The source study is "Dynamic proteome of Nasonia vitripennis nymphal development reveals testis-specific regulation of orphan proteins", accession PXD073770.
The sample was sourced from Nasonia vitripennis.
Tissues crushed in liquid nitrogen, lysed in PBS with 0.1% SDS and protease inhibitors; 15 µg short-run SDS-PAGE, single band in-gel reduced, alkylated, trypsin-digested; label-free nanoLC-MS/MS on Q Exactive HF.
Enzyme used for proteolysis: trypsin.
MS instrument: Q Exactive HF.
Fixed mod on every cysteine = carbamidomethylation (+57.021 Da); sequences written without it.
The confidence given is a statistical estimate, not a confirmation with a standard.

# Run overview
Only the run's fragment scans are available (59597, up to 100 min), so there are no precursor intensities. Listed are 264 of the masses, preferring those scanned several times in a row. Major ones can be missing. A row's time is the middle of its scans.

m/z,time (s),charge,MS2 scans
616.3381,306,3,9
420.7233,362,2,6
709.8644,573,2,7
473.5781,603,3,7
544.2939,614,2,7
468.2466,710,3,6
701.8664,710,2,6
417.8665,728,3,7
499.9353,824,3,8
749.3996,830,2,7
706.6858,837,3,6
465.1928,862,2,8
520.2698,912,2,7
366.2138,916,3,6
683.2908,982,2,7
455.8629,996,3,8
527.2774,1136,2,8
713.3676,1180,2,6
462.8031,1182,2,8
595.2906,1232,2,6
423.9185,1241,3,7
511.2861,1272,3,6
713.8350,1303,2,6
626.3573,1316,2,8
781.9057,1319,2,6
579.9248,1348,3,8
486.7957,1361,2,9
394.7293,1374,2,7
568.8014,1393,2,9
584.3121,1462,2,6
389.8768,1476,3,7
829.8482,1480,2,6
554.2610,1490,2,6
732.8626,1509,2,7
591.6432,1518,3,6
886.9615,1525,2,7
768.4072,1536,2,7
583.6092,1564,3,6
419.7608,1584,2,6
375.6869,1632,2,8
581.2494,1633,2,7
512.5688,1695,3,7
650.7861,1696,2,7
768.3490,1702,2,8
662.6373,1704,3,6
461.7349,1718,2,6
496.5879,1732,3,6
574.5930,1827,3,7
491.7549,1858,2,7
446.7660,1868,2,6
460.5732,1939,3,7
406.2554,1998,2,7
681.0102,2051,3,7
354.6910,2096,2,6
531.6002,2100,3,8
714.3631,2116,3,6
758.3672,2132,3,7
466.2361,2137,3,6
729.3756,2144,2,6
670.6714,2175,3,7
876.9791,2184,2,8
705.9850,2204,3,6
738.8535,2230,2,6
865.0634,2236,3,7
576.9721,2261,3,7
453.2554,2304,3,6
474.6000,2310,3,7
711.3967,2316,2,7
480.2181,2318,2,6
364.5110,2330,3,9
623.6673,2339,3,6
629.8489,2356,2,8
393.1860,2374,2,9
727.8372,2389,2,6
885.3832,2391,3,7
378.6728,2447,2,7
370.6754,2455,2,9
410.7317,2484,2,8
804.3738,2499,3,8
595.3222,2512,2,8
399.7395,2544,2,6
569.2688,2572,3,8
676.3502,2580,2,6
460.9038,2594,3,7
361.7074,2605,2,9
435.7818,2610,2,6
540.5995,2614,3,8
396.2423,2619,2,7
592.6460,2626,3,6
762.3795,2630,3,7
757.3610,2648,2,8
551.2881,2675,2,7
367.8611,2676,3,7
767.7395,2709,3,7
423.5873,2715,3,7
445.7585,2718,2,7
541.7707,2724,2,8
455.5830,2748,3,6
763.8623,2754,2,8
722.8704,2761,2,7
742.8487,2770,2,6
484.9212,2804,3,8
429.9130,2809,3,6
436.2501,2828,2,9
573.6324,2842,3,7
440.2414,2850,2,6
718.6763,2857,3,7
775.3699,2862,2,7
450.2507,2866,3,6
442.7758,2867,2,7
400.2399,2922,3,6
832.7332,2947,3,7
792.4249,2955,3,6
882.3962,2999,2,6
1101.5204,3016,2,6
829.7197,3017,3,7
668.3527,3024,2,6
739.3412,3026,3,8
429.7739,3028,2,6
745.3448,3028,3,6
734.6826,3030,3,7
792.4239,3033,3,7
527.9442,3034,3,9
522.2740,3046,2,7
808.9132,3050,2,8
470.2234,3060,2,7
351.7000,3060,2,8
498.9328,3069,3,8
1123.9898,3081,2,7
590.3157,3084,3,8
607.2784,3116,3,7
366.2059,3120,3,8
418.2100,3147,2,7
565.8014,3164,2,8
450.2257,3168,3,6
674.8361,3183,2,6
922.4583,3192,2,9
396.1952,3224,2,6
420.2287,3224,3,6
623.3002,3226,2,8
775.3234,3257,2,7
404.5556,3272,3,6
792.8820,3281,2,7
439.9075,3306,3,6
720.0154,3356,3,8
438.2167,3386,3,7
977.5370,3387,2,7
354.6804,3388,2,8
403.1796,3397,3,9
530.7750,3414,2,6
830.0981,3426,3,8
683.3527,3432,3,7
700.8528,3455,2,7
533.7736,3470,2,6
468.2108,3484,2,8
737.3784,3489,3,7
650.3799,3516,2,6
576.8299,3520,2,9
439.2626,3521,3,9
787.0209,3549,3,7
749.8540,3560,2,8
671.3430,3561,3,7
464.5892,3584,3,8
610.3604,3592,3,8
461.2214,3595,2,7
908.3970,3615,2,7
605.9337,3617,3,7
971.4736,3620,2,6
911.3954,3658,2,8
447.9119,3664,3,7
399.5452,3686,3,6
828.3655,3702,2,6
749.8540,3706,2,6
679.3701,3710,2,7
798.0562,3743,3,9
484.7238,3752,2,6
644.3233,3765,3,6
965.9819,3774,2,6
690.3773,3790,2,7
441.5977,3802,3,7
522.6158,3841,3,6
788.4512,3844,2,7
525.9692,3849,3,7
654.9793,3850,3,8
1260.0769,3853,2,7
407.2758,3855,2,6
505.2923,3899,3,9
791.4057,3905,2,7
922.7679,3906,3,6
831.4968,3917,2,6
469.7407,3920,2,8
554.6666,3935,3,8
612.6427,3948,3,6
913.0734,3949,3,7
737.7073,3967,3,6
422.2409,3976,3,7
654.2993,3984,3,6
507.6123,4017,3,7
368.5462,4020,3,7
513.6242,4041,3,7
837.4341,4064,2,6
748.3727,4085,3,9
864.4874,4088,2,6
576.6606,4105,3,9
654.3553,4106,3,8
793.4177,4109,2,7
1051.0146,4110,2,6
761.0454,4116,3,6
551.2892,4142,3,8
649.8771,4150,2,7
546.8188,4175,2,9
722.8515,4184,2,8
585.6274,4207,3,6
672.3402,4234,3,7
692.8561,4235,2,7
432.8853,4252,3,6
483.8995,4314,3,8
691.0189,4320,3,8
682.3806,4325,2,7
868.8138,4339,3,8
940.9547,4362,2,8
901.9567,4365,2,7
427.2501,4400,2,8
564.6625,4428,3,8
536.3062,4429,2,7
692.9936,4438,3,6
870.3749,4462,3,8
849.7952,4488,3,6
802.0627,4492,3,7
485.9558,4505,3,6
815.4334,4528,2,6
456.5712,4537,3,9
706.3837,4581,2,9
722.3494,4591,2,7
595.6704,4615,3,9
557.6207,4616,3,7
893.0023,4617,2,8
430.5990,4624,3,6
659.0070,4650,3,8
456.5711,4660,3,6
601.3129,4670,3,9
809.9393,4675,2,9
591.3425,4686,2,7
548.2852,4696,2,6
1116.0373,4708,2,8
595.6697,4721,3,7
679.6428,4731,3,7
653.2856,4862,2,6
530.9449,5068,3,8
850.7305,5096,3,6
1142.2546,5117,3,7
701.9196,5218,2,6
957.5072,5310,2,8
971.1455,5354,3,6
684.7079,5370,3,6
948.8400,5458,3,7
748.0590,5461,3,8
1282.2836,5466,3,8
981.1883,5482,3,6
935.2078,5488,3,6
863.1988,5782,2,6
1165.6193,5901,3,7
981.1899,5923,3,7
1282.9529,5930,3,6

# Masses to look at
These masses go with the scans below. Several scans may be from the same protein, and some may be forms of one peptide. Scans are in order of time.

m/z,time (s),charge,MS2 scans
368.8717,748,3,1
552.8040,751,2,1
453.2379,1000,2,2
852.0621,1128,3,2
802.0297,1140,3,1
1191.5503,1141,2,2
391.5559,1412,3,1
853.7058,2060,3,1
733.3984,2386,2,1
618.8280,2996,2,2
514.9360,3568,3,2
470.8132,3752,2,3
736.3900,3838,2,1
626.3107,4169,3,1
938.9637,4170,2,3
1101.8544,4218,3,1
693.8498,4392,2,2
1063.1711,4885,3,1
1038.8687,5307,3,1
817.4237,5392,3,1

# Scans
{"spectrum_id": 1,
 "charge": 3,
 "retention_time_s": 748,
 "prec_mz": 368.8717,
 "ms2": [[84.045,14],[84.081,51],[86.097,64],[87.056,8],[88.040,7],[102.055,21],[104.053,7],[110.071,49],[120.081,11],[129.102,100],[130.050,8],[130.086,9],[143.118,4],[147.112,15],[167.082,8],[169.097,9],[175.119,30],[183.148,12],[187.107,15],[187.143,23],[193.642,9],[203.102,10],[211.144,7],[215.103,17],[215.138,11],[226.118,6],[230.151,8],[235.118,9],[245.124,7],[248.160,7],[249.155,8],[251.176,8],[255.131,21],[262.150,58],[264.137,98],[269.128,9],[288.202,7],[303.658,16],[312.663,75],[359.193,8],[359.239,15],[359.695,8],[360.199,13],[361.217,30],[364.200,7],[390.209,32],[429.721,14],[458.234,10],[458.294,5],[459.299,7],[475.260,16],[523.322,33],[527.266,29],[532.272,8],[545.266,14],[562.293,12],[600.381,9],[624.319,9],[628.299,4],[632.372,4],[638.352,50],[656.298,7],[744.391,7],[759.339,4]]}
Fragment annotation:
* 175.119 = y1 +R
* 262.150 = y2 +S
* 361.217 = y3 +V
* 475.260 = y4 +N
* 562.293 = y5 +S
* 744.391 = b7
* 245.124 = y2-NH3
* 458.234 = y4-NH3
* 545.266 = y5-NH3
* 84.045 = imm. E-H2O
* 84.081 = imm. K-NH3
* 86.097 = imm. L/I
* 87.056 = imm. N
* 102.055 = imm. E
Proposed sequence: AKTLESNVSR
Probability correct: 98%
Protein: Rab proteins geranylgeranyltransferase component A (100116455, A0A7M7G2A1)

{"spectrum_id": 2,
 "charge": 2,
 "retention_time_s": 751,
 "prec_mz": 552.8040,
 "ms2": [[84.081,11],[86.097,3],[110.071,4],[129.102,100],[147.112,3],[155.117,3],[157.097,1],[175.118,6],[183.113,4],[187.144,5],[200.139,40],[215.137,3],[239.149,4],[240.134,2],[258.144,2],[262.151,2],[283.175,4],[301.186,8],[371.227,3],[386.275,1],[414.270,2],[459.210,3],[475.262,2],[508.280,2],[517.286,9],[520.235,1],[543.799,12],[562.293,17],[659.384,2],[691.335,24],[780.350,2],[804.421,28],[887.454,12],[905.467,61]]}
The same neutral mass as scan 1, in a different charge state and at about the same time. Shared peaks include that scan's y1, y2, y4 and y5.
Fragment annotation:
* 175.118 = y1 +R
* 262.151 = y2 +S
* 475.262 = y4 +NV
* 562.293 = y5 +S
* 691.335 = y6 +E
* 804.421 = y7 +L
* 905.467 = y8 +T
* 517.286 = y9²⁺ +K
* 200.139 = b2 +AK
* 301.186 = b3 +T
* 414.270 = b4 +L
* 887.454 = y8-H2O
* 508.280 = y9-H2O²⁺
* 183.113 = b2-NH3
* 283.175 = b3-H2O
* 386.275 = a4
* 543.799 = p-H2O²⁺
* 187.144 = int(TL-CO)
* 215.137 = int(TL)
* 84.081 = imm. K-NH3
* 86.097 = imm. L/I
Proposed sequence: AKTLESNVSR
Probability correct: 99%
Protein: Rab proteins geranylgeranyltransferase component A (100116455, A0A7M7G2A1)

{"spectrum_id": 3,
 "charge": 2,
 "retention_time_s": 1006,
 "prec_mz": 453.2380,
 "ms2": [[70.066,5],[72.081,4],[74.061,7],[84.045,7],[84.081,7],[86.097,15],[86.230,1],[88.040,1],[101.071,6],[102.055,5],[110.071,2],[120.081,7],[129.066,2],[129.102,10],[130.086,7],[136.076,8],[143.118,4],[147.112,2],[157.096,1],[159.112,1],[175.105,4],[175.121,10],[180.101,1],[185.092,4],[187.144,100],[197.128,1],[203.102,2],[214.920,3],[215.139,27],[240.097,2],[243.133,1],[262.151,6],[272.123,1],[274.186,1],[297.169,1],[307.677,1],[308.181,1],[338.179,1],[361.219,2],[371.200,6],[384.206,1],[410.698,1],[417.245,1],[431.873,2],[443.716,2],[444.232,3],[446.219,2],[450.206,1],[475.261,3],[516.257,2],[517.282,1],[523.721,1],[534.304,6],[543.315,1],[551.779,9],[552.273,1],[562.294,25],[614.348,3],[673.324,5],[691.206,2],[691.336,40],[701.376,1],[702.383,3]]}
Compared with scan 1, this peptide measures about 199.13 Da lighter. The peaks in common include that scan's y1, y2, y3, y4 and y5.
Fragment annotation:
* 175.121 = y1 +R
* 262.151 = y2 +S
* 361.219 = y3 +V
* 475.261 = y4 +N
* 562.294 = y5 +S
* 691.336 = y6 +E
* 215.139 = b2 +TL
* 673.324 = y6-H2O
* 197.128 = b2-H2O
* 74.061 = a1
* 187.144 = a2
* 444.232 = p-H2O²⁺
* 243.133 = int(LE)
* 72.081 = imm. V
* 84.045 = imm. E-H2O
* 86.097 = imm. L/I
* 102.055 = imm. E
Proposed sequence: TLESNVSR
Probability correct: 99%
Protein: Rab proteins geranylgeranyltransferase component A (100116455, A0A7M7G2A1)

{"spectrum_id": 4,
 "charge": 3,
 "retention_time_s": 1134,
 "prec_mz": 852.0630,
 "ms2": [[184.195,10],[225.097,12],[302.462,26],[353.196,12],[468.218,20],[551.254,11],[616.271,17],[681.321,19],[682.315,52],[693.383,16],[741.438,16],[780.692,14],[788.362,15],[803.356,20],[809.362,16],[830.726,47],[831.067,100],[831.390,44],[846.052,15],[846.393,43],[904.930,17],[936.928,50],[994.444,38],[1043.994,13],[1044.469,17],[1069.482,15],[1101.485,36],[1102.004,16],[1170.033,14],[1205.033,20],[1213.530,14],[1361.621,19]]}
Fragment annotation: no assignments
Proposed sequence: unknown

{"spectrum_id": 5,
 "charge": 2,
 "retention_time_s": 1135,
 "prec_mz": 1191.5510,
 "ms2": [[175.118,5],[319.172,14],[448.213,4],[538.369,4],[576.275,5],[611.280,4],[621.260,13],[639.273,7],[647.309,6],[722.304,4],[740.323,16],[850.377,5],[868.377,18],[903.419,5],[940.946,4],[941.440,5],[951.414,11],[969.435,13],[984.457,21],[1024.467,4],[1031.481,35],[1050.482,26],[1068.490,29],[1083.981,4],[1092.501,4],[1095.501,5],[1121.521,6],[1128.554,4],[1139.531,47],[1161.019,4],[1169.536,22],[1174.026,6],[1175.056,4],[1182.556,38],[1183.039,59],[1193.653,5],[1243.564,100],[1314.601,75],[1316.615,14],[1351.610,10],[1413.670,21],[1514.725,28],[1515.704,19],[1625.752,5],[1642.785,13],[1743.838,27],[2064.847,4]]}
Fragment annotation:
* 175.118 = y1 +R
* 319.172 = y3 +GS
* 448.213 = y4 +E
* 576.275 = y5 +Q
* 647.309 = y6 +A
* 903.419 = y8 +QQ
* 1031.481 = y9 +Q
* 1243.564 = y11 +PD
* 1314.601 = y12 +A
* 1413.670 = y13 +V
* 1514.725 = y14 +T
* 1642.785 = y15 +Q
* 1743.838 = y16 +T
* 940.946 = y17²⁺ +H
* 984.457 = y18²⁺ +S
* 1092.501 = y20²⁺ +TD
* 639.273 = b6
* 740.323 = b7 +T
* 868.377 = b8 +Q
* 969.435 = b9 +T
* 1068.490 = b10 +V
* 1139.531 = b11 +A
* 1351.610 = b13 +PD
* 1625.752 = y15-NH3
* 1083.981 = y20-NH3²⁺
* 621.260 = b6-H2O
* 722.304 = b7-H2O
* 850.377 = b8-H2O
* 951.414 = b9-H2O
* 1050.482 = b10-H2O
* 1121.521 = b11-H2O
* 1095.501 = b21-H2O²⁺
* 611.280 = a6
* 1182.556 = p-H2O²⁺
* 1183.039 = p-NH3²⁺
* 941.440 = y17²⁺ isotope
Proposed sequence: TPTDSHTQTVAPDQQQAQEGSR
Probability correct: 99%
Protein: Rab proteins geranylgeranyltransferase component A (100116455, A0A7M7G2A1)

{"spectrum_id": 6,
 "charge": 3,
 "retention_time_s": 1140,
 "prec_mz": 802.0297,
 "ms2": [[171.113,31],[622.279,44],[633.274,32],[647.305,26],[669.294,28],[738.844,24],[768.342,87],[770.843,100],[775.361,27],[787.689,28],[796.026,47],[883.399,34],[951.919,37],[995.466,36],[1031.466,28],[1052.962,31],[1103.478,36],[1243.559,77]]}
Fragment annotation:
* 647.305 = y6
* 775.361 = y7 +Q
* 1031.466 = y9 +QQ
* 633.274 = y11²⁺ +PD[+21.9819]
* 883.399 = y16²⁺
* 951.919 = y17²⁺ +H
* 995.466 = y18²⁺ +S
* 1052.962 = y19²⁺ +D
* 1103.478 = y20²⁺ +T
* 768.342 = y21³⁺ +P
* 171.113 = a2
* 796.026 = p-H2O³⁺
Proposed sequence: TPTDSHTQTVAPDQQQAQEGSR, carrying a sodium ion in place of a proton (+21.982 Da) at an undetermined site
Probability correct: 40%
Could also be: something else, probability 60%
Protein: Rab proteins geranylgeranyltransferase component A (100116455, A0A7M7G2A1), if the peptide is right

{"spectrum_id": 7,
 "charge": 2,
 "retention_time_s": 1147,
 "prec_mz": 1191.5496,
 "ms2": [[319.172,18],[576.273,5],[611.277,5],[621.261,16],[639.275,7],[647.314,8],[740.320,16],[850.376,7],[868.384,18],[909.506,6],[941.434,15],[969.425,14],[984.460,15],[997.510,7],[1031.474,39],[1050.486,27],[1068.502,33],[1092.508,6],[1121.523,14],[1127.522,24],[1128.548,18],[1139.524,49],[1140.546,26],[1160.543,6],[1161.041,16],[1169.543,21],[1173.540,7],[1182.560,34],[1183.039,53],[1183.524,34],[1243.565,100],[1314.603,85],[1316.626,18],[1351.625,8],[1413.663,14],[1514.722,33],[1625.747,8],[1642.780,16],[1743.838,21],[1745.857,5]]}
The same precursor as scan 5 and at about the same time. Shared peaks include that scan's y11, y12, y13, y14, y15, y16, y18²⁺ and y20²⁺.
Fragment annotation:
* 319.172 = y3 +GSR
* 576.273 = y5 +QE
* 647.314 = y6 +A
* 1031.474 = y9 +QQQ
* 1243.565 = y11 +PD
* 1314.603 = y12 +A
* 1413.663 = y13 +V
* 1514.722 = y14 +T
* 1642.780 = y15 +Q
* 1743.838 = y16 +T
* 984.460 = y18²⁺ +SH
* 1092.508 = y20²⁺ +TD
* 639.275 = b6
* 740.320 = b7 +T
* 868.384 = b8 +Q
* 969.425 = b9 +T
* 1068.502 = b10 +V
* 1139.524 = b11 +A
* 1351.625 = b13 +PD
* 1625.747 = y15-NH3
* 621.261 = b6-H2O
* 850.376 = b8-H2O
* 1050.486 = b10-H2O
* 1121.523 = b11-H2O
* 611.277 = a6
* 941.434 = a9
* 1182.560 = p-H2O²⁺
* 1183.039 = p-NH3²⁺
Proposed sequence: TPTDSHTQTVAPDQQQAQEGSR
Probability correct: 99%
Protein: Rab proteins geranylgeranyltransferase component A (100116455, A0A7M7G2A1)

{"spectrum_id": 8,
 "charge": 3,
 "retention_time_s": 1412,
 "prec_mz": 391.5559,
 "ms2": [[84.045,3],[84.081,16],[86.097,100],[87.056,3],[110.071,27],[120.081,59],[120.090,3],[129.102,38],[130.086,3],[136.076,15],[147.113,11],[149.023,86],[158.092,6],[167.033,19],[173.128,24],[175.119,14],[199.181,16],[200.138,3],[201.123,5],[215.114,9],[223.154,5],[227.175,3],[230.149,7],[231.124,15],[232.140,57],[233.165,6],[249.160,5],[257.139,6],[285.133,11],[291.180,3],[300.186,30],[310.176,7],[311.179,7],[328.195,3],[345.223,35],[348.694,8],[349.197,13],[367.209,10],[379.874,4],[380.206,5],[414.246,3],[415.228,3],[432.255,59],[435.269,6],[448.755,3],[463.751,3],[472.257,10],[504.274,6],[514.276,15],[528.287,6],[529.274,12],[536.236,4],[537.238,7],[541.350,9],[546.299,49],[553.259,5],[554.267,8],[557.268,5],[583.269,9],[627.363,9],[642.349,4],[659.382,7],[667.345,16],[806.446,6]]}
Fragment annotation:
* 175.119 = y1 +R
* 232.140 = y2 +G
* 345.223 = y3 +L
* 432.255 = y4 +S
* 546.299 = y5 +N
* 659.382 = y6 +L
* 806.446 = y7 +F
* 472.257 = y8²⁺ +H
* 230.149 = b2 +TK
* 367.209 = b3 +H
* 514.276 = b4 +F
* 627.363 = b5 +L
* 158.092 = y1-NH3
* 215.114 = y2-NH3
* 328.195 = y3-NH3
* 414.246 = y4-H2O
* 415.228 = y4-NH3
* 528.287 = y5-H2O
* 529.274 = y5-NH3
* 642.349 = y6-NH3
* 349.197 = b3-H2O
* 173.128 = int(SL-CO)
* 201.123 = int(SL)
* 257.139 = int(HF-CO)
* 285.133 = int(HF)
* 84.081 = imm. K-NH3
* 86.097 = imm. L/I
* 87.056 = imm. N
* 110.071 = imm. H
* 120.081 = imm. F
Proposed sequence: TKHFLNSLGR
Probability correct: 98%
Protein: Rab proteins geranylgeranyltransferase component A (100116455, A0A7M7G2A1)

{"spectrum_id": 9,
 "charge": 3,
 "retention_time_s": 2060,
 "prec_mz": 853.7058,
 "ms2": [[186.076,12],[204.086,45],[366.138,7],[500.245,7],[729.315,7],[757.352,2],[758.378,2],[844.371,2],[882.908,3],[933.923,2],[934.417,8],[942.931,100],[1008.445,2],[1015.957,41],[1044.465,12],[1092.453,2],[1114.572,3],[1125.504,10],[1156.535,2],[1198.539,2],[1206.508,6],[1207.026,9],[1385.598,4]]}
Fragment annotation: no assignments
Proposed sequence: not identified

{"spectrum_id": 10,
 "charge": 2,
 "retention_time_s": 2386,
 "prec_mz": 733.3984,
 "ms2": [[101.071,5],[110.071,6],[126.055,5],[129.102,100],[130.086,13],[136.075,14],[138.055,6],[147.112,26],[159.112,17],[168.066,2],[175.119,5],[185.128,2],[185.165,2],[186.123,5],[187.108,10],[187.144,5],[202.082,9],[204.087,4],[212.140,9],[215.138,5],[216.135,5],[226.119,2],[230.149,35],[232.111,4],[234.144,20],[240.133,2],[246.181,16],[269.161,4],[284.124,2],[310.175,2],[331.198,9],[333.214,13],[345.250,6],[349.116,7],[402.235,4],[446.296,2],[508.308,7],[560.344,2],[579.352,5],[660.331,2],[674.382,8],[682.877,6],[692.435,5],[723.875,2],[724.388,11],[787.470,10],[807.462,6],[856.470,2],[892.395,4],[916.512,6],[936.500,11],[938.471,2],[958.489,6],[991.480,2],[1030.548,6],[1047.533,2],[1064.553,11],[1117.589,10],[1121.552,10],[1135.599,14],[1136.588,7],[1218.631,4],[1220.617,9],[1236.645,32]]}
Fragment annotation:
* 147.112 = y1 +K
* 246.181 = y2 +V
* 345.250 = y3 +V
* 508.308 = y4 +Y
* 579.352 = y5 +A
* 692.435 = y6 +L
* 807.462 = y7 +D
* 936.500 = y8 +E
* 1064.553 = y9 +Q
* 1135.599 = y10 +A
* 1236.645 = y11 +T
* 682.877 = y12²⁺ +K
* 230.149 = b2 +TK
* 331.198 = b3 +T
* 402.235 = b4 +A
* 958.489 = b9
* 1121.552 = b10 +Y
* 1220.617 = b11 +V
* 129.102 = y1-H2O
* 130.086 = y1-NH3
* 1047.533 = y9-NH3
* 1117.589 = y10-H2O
* 1218.631 = y11-H2O
* 212.140 = b2-H2O
* 724.388 = p-H2O²⁺
* 185.128 = int(LA)
* 101.071 = imm. Q
* 136.075 = imm. Y
Proposed sequence: TKTAQEDLAYVVK
Probability correct: 99%
Protein: Rab proteins geranylgeranyltransferase component A (100116455, A0A7M7G2A1)
Probably mixed in: SGGM[+15.9949]SNELNNIVSK [z=2] - b3 202.082, y2 234.144, y3 333.214, b4 349.116, y4 446.296, y5 560.344, y6 674.382, y7 787.470, y8 916.512, y9 1030.548

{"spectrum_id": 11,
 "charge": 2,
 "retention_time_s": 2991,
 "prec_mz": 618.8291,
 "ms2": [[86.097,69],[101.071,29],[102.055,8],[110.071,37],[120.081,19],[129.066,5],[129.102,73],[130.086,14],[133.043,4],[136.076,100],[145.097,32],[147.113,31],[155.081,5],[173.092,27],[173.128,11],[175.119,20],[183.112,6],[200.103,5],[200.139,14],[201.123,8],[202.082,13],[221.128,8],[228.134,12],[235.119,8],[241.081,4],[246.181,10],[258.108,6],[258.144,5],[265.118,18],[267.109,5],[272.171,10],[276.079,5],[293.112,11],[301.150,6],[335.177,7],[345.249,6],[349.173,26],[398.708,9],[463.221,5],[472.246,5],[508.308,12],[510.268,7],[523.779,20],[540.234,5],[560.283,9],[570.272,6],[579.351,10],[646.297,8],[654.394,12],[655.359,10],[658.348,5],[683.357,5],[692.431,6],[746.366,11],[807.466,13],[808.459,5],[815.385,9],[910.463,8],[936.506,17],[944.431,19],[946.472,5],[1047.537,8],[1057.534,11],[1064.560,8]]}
Relative to scan 10, this peptide measures about 229.14 Da lighter. The peaks in common include that scan's y2, y3, y4, y5, y6, y7, y8 and y9. Shifted by that mass: that scan's b4 to 173.092 (b2 here).
Fragment annotation:
* 147.113 = y1 +K
* 246.181 = y2 +V
* 345.249 = y3 +V
* 508.308 = y4 +Y
* 579.351 = y5 +A
* 692.431 = y6 +L
* 807.466 = y7 +D
* 936.506 = y8 +E
* 1064.560 = y9 +Q
* 173.092 = b2 +TA
* 301.150 = b3 +Q
* 129.102 = y1-H2O
* 130.086 = y1-NH3
* 1047.537 = y9-NH3
* 523.779 = y9-H2O²⁺
* 155.081 = b2-H2O
* 145.097 = a2
* 200.103 = int(AQ)
* 258.108 = int(QE)
* 463.221 = int(DLAY)
* 86.097 = imm. L/I
* 101.071 = imm. Q
* 102.055 = imm. E
* 136.076 = imm. Y
Proposed sequence: TAQEDLAYVVK
Probability correct: 99%
Protein: Rab proteins geranylgeranyltransferase component A (100116455, A0A7M7G2A1)

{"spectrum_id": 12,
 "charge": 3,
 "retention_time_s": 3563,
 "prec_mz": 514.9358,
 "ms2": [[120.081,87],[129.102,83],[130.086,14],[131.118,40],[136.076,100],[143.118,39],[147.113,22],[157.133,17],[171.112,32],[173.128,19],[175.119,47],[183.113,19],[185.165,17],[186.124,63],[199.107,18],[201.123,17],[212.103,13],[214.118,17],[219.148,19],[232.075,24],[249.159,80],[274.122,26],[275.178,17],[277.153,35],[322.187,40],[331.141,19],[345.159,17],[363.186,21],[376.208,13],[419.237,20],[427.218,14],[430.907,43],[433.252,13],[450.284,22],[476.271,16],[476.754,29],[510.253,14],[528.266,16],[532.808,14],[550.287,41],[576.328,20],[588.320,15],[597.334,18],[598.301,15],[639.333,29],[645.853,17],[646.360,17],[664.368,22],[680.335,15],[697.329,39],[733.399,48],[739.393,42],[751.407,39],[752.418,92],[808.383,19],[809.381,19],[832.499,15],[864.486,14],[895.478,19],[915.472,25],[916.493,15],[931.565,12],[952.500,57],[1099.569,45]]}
Fragment annotation:
* 175.119 = y1 +R
* 576.328 = y4 +CLK
* 739.393 = y5 +Y
* 895.478 = y7 +GV
* 952.500 = y8 +G
* 476.754 = y8²⁺
* 1099.569 = y9 +F
* 550.287 = y9²⁺
* 274.122 = b2 +LC
* 345.159 = b3 +A
* 214.118 = int(GGV)
* 331.141 = int(CAV)
* 120.081 = imm. F
* 136.076 = imm. Y
Proposed sequence: LCAVFGGVYCLKR
Probability correct: 99%
Protein: Rab proteins geranylgeranyltransferase component A (100116455, A0A7M7G2A1)

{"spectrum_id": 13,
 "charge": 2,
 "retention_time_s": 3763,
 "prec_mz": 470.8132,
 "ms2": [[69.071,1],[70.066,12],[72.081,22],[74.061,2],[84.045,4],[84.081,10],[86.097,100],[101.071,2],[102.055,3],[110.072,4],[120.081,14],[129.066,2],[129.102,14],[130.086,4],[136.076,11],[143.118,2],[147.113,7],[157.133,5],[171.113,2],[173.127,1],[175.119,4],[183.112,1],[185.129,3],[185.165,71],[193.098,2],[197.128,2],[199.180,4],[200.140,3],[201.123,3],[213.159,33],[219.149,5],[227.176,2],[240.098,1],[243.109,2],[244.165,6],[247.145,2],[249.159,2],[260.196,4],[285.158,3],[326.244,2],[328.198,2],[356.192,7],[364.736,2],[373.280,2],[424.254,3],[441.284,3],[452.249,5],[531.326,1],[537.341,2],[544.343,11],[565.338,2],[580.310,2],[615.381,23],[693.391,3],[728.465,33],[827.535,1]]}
Fragment annotation:
* 147.113 = y1 +K
* 260.196 = y2 +L
* 373.280 = y3 +L
* 244.165 = y4²⁺ +N
* 544.343 = y5 +G
* 615.381 = y6 +A
* 728.465 = y7 +I
* 364.736 = y7²⁺
* 827.535 = y8 +V
* 213.159 = b2 +LV
* 326.244 = b3 +I
* 129.102 = y1-H2O
* 130.086 = y1-NH3
* 185.165 = a2
* 101.071 = int(AG-CO)
* 129.066 = int(AG)
* 157.133 = int(IA-CO)
* 185.129 = int(IA)
* 199.180 = int(LL-CO)
* 227.176 = int(LL)
* 243.109 = int(AGN)
* 356.192 = int(IAGN)
* 72.081 = imm. V
* 84.081 = imm. K-NH3
* 86.097 = imm. L/I
Proposed sequence: LVIAGNLLK
Probability correct: 99%
Protein: Short-chain specific acyl-CoA dehydrogenase, mitochondrial (A0A7M6UVL9)

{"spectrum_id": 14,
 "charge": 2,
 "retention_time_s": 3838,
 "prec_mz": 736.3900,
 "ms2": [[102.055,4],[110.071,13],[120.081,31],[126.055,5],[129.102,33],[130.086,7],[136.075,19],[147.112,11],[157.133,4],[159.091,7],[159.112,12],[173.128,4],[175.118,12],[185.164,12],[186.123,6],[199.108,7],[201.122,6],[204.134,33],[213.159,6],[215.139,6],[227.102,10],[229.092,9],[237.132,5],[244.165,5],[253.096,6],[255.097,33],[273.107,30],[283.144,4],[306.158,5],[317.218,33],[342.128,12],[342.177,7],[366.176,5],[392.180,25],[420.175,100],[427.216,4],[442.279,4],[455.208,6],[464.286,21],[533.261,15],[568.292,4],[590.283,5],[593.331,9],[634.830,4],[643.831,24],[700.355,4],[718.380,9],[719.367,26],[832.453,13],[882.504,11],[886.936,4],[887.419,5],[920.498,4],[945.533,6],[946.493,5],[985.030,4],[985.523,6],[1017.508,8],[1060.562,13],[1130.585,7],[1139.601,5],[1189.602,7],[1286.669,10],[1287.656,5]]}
Fragment annotation:
* 175.118 = y1 +R
* 1017.508 = y9
* 1130.585 = y10 +L
* 229.092 = b2 +NN
* 342.177 = b3 +I
* 110.071 = imm. H
* 120.081 = imm. F
Proposed sequence: NNILATDLASHFR
Probability correct: 40%
Could also be: KEEAKEAAKPQDK, probability 5%; something else, probability 55%
Protein: Phosphodiesterase (A0A7M7QCE5), if the peptide is right

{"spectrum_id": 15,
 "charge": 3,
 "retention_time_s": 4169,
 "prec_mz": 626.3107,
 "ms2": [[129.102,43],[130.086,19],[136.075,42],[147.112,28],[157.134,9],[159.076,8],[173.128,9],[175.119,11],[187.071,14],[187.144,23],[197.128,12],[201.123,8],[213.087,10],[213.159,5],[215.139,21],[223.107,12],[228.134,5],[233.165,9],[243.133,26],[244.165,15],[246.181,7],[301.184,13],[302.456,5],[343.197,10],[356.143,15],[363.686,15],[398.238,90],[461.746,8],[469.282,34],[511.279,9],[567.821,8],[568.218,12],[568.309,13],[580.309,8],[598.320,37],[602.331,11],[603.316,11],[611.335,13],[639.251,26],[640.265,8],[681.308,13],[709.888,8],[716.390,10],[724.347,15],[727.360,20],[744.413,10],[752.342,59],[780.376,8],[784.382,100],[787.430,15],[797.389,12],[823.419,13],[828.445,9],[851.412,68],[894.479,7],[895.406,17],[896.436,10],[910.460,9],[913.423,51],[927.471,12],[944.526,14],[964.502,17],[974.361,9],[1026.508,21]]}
Fragment annotation:
* 147.112 = y1 +K
* 244.165 = y2 +P
* 301.184 = y3 +G
* 398.238 = y4 +P
* 598.320 = y6 +EA
* 727.360 = y7 +E
* 784.382 = y8 +G
* 913.423 = y9 +E
* 1026.508 = y10 +L
* 752.342 = b7
* 851.412 = b8 +V
* 964.502 = b9 +L
* 129.102 = y1-H2O
* 130.086 = y1-NH3
* 580.309 = y6-H2O
* 895.406 = y9-H2O
* 724.347 = a7
* 823.419 = a8
* 159.076 = int(EG-CO)
* 187.071 = int(EG)
* 213.087 = int(PD)
* 213.159 = int(IV)
* 215.139 = int(EI-CO)
* 243.133 = int(EI)
* 356.143 = int(PEE)
* 681.308 = int(PDPEEI)
Proposed sequence: APDPEEIVLEGEEAPGPK
Probability correct: 99%
Protein: Rab proteins geranylgeranyltransferase component A (100116455, A0A7M7G2A1)

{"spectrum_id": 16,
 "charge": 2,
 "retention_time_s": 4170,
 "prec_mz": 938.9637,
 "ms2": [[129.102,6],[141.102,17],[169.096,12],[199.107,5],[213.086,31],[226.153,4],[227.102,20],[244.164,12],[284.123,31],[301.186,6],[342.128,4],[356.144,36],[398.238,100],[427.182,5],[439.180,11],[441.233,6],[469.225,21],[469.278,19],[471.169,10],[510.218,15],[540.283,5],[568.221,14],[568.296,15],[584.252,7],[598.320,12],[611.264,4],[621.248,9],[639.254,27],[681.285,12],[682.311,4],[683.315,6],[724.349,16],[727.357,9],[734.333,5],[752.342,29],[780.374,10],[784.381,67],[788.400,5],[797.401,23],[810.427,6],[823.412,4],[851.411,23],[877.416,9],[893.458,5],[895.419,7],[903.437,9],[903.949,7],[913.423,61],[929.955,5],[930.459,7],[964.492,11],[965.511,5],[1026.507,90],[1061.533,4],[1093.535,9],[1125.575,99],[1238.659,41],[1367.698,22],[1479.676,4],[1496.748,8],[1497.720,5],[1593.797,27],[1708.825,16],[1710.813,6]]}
Same neutral mass as scan 15, at another charge and at about the same time. Recurring here: scan 15's y2, y3, y4, y6, y7, y8, y9 and y10.
Fragment annotation:
* 244.164 = y2 +PK
* 301.186 = y3 +G
* 398.238 = y4 +P
* 469.278 = y5 +A
* 598.320 = y6 +E
* 727.357 = y7 +E
* 784.381 = y8 +G
* 913.423 = y9 +E
* 1026.507 = y10 +L
* 1125.575 = y11 +V
* 1238.659 = y12 +I
* 1367.698 = y13 +E
* 1496.748 = y14 +E
* 1593.797 = y15 +P
* 797.401 = y15²⁺
* 1708.825 = y16 +D
* 903.437 = y17²⁺ +P
* 169.096 = b2 +AP
* 284.123 = b3 +D
* 510.218 = b5 +PE
* 639.254 = b6 +E
* 752.342 = b7 +I
* 851.411 = b8 +V
* 964.492 = b9 +L
* 1093.535 = b10 +E
* 1479.676 = b14
* 129.102 = y1-H2O
* 226.153 = y2-H2O
* 895.419 = y9-H2O
* 788.400 = y15-H2O²⁺
* 621.248 = b6-H2O
* 734.333 = b7-H2O
* 141.102 = a2
* 611.264 = a6
* 724.349 = a7
* 823.412 = a8
* 929.955 = p-H2O²⁺
* 199.107 = int(PE-CO)
* 213.086 = int(PD)
* 227.102 = int(PE)
* 342.128 = int(DPE)
* 356.144 = int(PEE)
* 427.182 = int(EEAP)
* 439.180 = int(PDPE)
* 469.225 = int(PEEI)
* 471.169 = int(DPEE)
* 568.221 = int(PDPEE)
* 568.296 = int(PEEIV)
* 930.459 = p-H2O²⁺ isotope
Proposed sequence: APDPEEIVLEGEEAPGPK
Probability correct: 99%
Protein: Rab proteins geranylgeranyltransferase component A (100116455, A0A7M7G2A1)

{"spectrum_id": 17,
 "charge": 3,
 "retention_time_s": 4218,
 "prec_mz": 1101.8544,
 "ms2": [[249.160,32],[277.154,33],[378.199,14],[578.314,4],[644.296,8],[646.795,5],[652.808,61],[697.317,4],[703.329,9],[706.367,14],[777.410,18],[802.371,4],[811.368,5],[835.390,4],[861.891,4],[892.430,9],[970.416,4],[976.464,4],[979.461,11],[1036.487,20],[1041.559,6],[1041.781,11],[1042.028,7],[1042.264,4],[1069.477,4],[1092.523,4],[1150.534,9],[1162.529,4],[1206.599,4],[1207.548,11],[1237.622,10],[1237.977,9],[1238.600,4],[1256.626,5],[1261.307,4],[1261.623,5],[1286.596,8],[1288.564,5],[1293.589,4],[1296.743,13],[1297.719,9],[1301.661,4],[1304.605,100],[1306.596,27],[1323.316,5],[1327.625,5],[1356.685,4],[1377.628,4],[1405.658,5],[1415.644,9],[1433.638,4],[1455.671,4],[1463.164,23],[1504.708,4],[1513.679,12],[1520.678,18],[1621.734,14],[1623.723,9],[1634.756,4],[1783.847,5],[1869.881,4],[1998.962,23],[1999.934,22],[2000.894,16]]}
Fragment annotation:
* 578.314 = y6
* 706.367 = y8 +GA
* 777.410 = y9 +A
* 892.430 = y10 +D
* 1036.487 = y12 +GS
* 1150.534 = y13 +N
* 1207.548 = y14 +G
* 1304.605 = y15 +P
* 652.808 = y15²⁺
* 1433.638 = y16 +E
* 1520.678 = y17 +S
* 1463.164 = y30²⁺
* 1513.679 = y31²⁺ +T
* 277.154 = b2 +YI
* 378.199 = b3 +T
* 979.461 = b9
* 835.390 = b15²⁺
* 1869.881 = b17 +LS
* 1998.962 = b18 +E
* 1162.529 = b22²⁺
* 1327.625 = b26²⁺
* 1286.596 = y15-H2O
* 644.296 = y15-NH3²⁺
* 1415.644 = y16-H2O
* 1405.658 = y29-H2O²⁺
* 1504.708 = y31-H2O²⁺
* 249.160 = a2
Proposed sequence: YITPFANGDRVGCFALSEPGNGSDAGAASTTAK at M+1
Probability correct: 99%
Protein: Short-chain specific acyl-CoA dehydrogenase, mitochondrial (A0A7M6UVL9)

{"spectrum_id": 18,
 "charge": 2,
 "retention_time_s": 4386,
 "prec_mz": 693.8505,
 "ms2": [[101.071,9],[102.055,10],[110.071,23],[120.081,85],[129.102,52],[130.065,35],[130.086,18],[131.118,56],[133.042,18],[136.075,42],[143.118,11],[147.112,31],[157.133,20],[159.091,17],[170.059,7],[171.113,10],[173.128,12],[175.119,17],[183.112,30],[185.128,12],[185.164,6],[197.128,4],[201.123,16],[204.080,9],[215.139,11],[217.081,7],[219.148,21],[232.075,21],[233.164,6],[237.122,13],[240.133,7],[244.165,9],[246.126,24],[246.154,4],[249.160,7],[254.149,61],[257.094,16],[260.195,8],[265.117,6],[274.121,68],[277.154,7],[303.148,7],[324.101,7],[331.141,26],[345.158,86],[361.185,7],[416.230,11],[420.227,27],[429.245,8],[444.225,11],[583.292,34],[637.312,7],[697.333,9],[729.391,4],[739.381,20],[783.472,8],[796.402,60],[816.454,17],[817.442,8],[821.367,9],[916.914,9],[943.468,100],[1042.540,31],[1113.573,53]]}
Against scan 12, this peptide measures about 156.10 Da lighter. Recurring here: scan 12's b2 and b3. Shifted by that mass: that scan's y4 to 420.227 (y3 here), y5 to 583.292 (y4 here), y7 to 739.381 (y6 here), y8 to 796.402 (y7 here), y9 to 943.468 (y8 here).
Fragment annotation:
* 147.112 = y1 +K
* 260.195 = y2 +L
* 420.227 = y3 +C
* 583.292 = y4 +Y
* 739.381 = y6 +GV
* 796.402 = y7 +G
* 943.468 = y8 +F
* 1042.540 = y9 +V
* 1113.573 = y10 +A
* 637.312 = y11²⁺ +C
* 274.121 = b2 +LC
* 345.158 = b3 +A
* 444.225 = b4 +V
* 129.102 = y1-H2O
* 130.086 = y1-NH3
* 246.126 = a2
* 416.230 = a4
* 143.118 = int(AV-CO)
* 171.113 = int(AV)
* 204.080 = int(CA-CO)
* 232.075 = int(CA)
* 324.101 = int(YC)
* 331.141 = int(CAV)
* 361.185 = int(VFGG)
* 120.081 = imm. F
* 133.042 = imm. C(cam)
* 136.075 = imm. Y
Proposed sequence: LCAVFGGVYCLK
Probability correct: 99%
Protein: Rab proteins geranylgeranyltransferase component A (100116455, A0A7M7G2A1)

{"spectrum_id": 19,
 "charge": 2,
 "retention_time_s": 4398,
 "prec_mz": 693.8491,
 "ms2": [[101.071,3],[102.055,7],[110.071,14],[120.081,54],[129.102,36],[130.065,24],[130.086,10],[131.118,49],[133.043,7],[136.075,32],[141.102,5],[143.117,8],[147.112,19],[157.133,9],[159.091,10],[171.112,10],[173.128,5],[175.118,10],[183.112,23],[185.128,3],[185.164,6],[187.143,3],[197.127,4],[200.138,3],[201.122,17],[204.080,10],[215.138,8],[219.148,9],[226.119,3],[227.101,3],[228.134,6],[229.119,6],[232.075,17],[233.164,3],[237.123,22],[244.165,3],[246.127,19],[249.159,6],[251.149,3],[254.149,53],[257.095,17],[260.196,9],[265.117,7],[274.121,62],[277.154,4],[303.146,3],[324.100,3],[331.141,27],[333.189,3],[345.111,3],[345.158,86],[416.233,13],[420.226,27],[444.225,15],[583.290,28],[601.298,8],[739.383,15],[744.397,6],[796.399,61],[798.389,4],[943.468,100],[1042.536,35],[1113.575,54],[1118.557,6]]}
The same precursor as scan 18 and at about the same time. The peaks in common include scan 18's y2, y3, y4, y6, y7, y8, y9 and y10.
Fragment annotation:
* 147.112 = y1 +K
* 260.196 = y2 +L
* 420.226 = y3 +C
* 583.290 = y4 +Y
* 739.383 = y6 +GV
* 796.399 = y7 +G
* 943.468 = y8 +F
* 1042.536 = y9 +V
* 1113.575 = y10 +A
* 274.121 = b2 +LC
* 345.158 = b3 +A
* 444.225 = b4 +V
* 129.102 = y1-H2O
* 130.086 = y1-NH3
* 246.127 = a2
* 416.233 = a4
* 143.117 = int(AV-CO)
* 171.112 = int(AV)
* 204.080 = int(CA-CO)
* 232.075 = int(CA)
* 324.100 = int(YC)
* 331.141 = int(CAV)
* 120.081 = imm. F
* 133.043 = imm. C(cam)
* 136.075 = imm. Y
Proposed sequence: LCAVFGGVYCLK
Probability correct: 99%
Protein: Rab proteins geranylgeranyltransferase component A (100116455, A0A7M7G2A1)

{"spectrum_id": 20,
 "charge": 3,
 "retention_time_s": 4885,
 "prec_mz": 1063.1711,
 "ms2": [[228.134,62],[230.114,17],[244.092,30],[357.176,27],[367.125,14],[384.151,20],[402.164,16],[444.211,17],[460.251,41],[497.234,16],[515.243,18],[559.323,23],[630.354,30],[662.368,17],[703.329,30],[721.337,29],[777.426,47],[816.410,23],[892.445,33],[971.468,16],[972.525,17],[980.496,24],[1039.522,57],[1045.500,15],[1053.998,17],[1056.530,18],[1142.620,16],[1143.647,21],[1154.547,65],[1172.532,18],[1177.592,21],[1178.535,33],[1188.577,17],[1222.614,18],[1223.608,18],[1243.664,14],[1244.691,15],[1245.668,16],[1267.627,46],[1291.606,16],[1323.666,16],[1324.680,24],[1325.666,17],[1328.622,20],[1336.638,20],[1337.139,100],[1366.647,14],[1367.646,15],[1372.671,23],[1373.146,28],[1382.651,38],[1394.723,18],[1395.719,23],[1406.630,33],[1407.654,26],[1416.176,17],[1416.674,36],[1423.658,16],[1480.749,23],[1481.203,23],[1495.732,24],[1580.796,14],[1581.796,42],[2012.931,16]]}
Fragment annotation:
* 460.251 = y4
* 559.323 = y5 +V
* 630.354 = y6 +A
* 777.426 = y7 +F
* 892.445 = y8 +D
* 1039.522 = y9 +F
* 1154.547 = y10 +D
* 1267.627 = y11 +L
* 1382.651 = y12 +D
* 1495.732 = y13 +L
* 1337.139 = y24²⁺
* 1372.671 = y25²⁺ +A
* 1416.176 = y26²⁺ +S
* 228.134 = b2 +LN
* 357.176 = b3 +E
* 444.211 = b4 +S
* 515.243 = b5 +A
* 1336.638 = b12
* 1423.658 = b13 +S
* 1053.998 = y19-H2O²⁺
* 1328.622 = y24-NH3²⁺
* 1407.654 = y26-NH3²⁺
* 497.234 = b5-H2O
* 1045.500 = b10-H2O
* 1406.630 = b13-NH3
* 703.329 = b13-H2O²⁺
* 244.092 = int(NE)
* 402.164 = int(NESA)
* 1416.674 = y26²⁺ isotope
Proposed sequence: LNESAPSNIHLCSGPDLDLDFDFAVNQAK
Probability correct: 99%
Protein: Rab proteins geranylgeranyltransferase component A (100116455, A0A7M7G2A1)

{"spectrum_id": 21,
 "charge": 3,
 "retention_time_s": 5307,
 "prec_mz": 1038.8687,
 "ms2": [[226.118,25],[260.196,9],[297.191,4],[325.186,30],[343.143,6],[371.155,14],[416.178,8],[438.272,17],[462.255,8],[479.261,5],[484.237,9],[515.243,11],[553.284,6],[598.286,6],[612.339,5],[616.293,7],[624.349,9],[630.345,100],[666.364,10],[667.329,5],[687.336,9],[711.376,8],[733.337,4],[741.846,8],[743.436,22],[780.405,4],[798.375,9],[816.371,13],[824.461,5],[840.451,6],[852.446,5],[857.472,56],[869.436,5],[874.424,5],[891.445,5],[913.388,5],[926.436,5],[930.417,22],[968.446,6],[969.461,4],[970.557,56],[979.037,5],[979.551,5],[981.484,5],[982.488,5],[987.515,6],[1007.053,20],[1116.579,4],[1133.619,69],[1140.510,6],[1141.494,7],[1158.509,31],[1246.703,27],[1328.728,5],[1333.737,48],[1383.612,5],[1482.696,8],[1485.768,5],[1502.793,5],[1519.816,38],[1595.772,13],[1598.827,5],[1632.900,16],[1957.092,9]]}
Fragment annotation:
* 260.196 = y2 +IK
* 462.255 = y4 +SD
* 630.345 = y6 +PA
* 743.436 = y7 +L
* 857.472 = y8 +N
* 970.557 = y9 +L
* 1133.619 = y10 +Y
* 1246.703 = y11 +L
* 1333.737 = y12 +S
* 1519.816 = y13 +W
* 1632.900 = y14 +L
* 1957.092 = y17 +PQV
* 979.037 = y17²⁺
* 416.178 = b4
* 515.243 = b5 +V
* 616.293 = b6 +T
* 687.336 = b7 +A
* 816.371 = b8 +E
* 930.417 = b9 +N
* 1158.509 = b11 +PM
* 1383.612 = b13 +PQ
* 1482.696 = b14 +V
* 741.846 = b14²⁺
* 1595.772 = b15 +L
* 612.339 = y6-H2O
* 840.451 = y8-NH3
* 1502.793 = y13-NH3
* 598.286 = b6-H2O
* 913.388 = b9-NH3
* 1140.510 = b11-H2O
* 1141.494 = b11-NH3
* 733.337 = b14-NH3²⁺
* 926.436 = b17-NH3²⁺
* 982.488 = b18-H2O²⁺
* 226.118 = int(PQ)
* 325.186 = int(PQV)
* 343.143 = int(NPM)
* 371.155 = int(PASD)
* 438.272 = int(PQVL)
* 484.237 = int(PASDI)
* 553.284 = int(PMPQV)
* 624.349 = int(PQVLW)
* 666.364 = int(PMPQVL)
Proposed sequence: GDKDVTAENPMPQVLWSLYLNLPASDIK
Probability correct: 99%
Protein: Rab proteins geranylgeranyltransferase component A (100116455, A0A7M7G2A1)

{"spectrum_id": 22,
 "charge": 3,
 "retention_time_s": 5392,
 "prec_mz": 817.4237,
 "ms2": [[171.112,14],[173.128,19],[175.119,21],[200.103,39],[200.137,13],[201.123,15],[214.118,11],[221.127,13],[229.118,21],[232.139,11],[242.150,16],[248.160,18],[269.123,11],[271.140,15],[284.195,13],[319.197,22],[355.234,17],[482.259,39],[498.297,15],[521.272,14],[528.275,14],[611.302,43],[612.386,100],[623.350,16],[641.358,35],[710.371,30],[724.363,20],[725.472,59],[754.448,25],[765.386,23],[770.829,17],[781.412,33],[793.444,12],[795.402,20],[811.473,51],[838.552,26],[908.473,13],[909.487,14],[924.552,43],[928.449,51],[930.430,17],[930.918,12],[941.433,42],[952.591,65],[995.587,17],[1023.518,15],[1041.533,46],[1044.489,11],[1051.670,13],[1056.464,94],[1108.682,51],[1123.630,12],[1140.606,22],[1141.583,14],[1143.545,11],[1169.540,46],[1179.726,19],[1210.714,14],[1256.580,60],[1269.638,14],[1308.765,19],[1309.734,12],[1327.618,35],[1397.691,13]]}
Fragment annotation:
* 248.160 = y2 +TK
* 319.197 = y3 +A
* 482.259 = y4 +Y
* 611.302 = y5 +E
* 710.371 = y6 +V
* 781.412 = y7 +A
* 941.433 = y8 +C
* 1056.464 = y9 +D
* 1169.540 = y10 +L
* 1256.580 = y11 +S
* 1327.618 = y12 +A
* 171.112 = b2 +IG
* 284.195 = b3 +I
* 355.234 = b4 +A
* 641.358 = b7 +SQA
* 754.448 = b8 +L
* 811.473 = b9 +G
* 924.552 = b10 +I
* 995.587 = b11 +A
* 1123.630 = b12 +Q
* 623.350 = b7-H2O
* 793.444 = b9-H2O
* 173.128 = int(SL-CO)
* 200.103 = int(QA)
* 201.123 = int(SL)
* 229.118 = int(LD)
* 242.150 = int(GIA)
* 271.140 = int(AQA)
Proposed sequence: IGIASQALGIAQASLDCAVEYATK
Probability correct: 99%
Protein: Short-chain specific acyl-CoA dehydrogenase, mitochondrial (A0A7M6UVL9)
Probably mixed in: IHGAGTIDYLVEAGVNILPNLLR [z=3] - y1 175.119, y5 612.386, b8 765.386, y7 838.552, b9 928.449, y8 952.591, b10 1041.533, y10 1108.682, b11 1140.606, y11 1179.726, b12 1269.638, y12 1308.765

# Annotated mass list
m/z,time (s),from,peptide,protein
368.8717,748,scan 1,AKTLESNVSR,Rab proteins geranylgeranyltransferase component A (A0A7M7G2A1)
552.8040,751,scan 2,AKTLESNVSR,Rab proteins geranylgeranyltransferase component A (A0A7M7G2A1)
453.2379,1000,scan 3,TLESNVSR,Rab proteins geranylgeranyltransferase component A (A0A7M7G2A1)
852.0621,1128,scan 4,unlabelled,-
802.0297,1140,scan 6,TPTDSHTQTVAPDQQQAQEGSR with a sodium ion in place of a proton (+21.982 Da) (unlocalised) (only a guess),"Rab proteins geranylgeranyltransferase component A (A0A7M7G2A1), if the peptide is right"
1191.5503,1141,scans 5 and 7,TPTDSHTQTVAPDQQQAQEGSR,Rab proteins geranylgeranyltransferase component A (A0A7M7G2A1)
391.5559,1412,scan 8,TKHFLNSLGR,Rab proteins geranylgeranyltransferase component A (A0A7M7G2A1)
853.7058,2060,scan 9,unlabelled,-
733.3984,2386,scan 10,TKTAQEDLAYVVK,Rab proteins geranylgeranyltransferase component A (A0A7M7G2A1)
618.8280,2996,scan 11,TAQEDLAYVVK,Rab proteins geranylgeranyltransferase component A (A0A7M7G2A1)
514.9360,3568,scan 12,LCAVFGGVYCLKR,Rab proteins geranylgeranyltransferase component A (A0A7M7G2A1)
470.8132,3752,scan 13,LVIAGNLLK,"Short-chain specific acyl-CoA dehydrogenase, mitochondrial (A0A7M6UVL9)"
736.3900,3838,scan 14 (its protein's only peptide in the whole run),NNILATDLASHFR (only a guess),"Phosphodiesterase (A0A7M7QCE5), if the peptide is right (rests on one peptide)"
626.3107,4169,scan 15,APDPEEIVLEGEEAPGPK,Rab proteins geranylgeranyltransferase component A (A0A7M7G2A1)
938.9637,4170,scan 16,APDPEEIVLEGEEAPGPK,Rab proteins geranylgeranyltransferase component A (A0A7M7G2A1)
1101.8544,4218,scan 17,YITPFANGDRVGCFALSEPGNGSDAGAASTTAK at M+1,"Short-chain specific acyl-CoA dehydrogenase, mitochondrial (A0A7M6UVL9)"
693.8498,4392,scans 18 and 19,LCAVFGGVYCLK,Rab proteins geranylgeranyltransferase component A (A0A7M7G2A1)
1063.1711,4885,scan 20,LNESAPSNIHLCSGPDLDLDFDFAVNQAK,Rab proteins geranylgeranyltransferase component A (A0A7M7G2A1)
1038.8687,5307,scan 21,GDKDVTAENPMPQVLWSLYLNLPASDIK,Rab proteins geranylgeranyltransferase component A (A0A7M7G2A1)
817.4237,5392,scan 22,IGIASQALGIAQASLDCAVEYATK,"Short-chain specific acyl-CoA dehydrogenase, mitochondrial (A0A7M6UVL9)"

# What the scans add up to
- Scans 1, 2, 3, 5, 7, 8, 10, 11, 12, 15, 16, 18, 19, 20 and 21: 11 peptides of Rab proteins geranylgeranyltransferase component A (100116455, A0A7M7G2A1). These scans cover residues 286-295, 318-330, 437-449, 454-542 and 558-575 of its 597 residues. Scan 6 may belong here too.
- Scans 13, 17 and 22: 3 peptides of Short-chain specific acyl-CoA dehydrogenase, mitochondrial (A0A7M6UVL9). These scans cover residues 128-160, 263-286 and 390-398 of its 402 residues.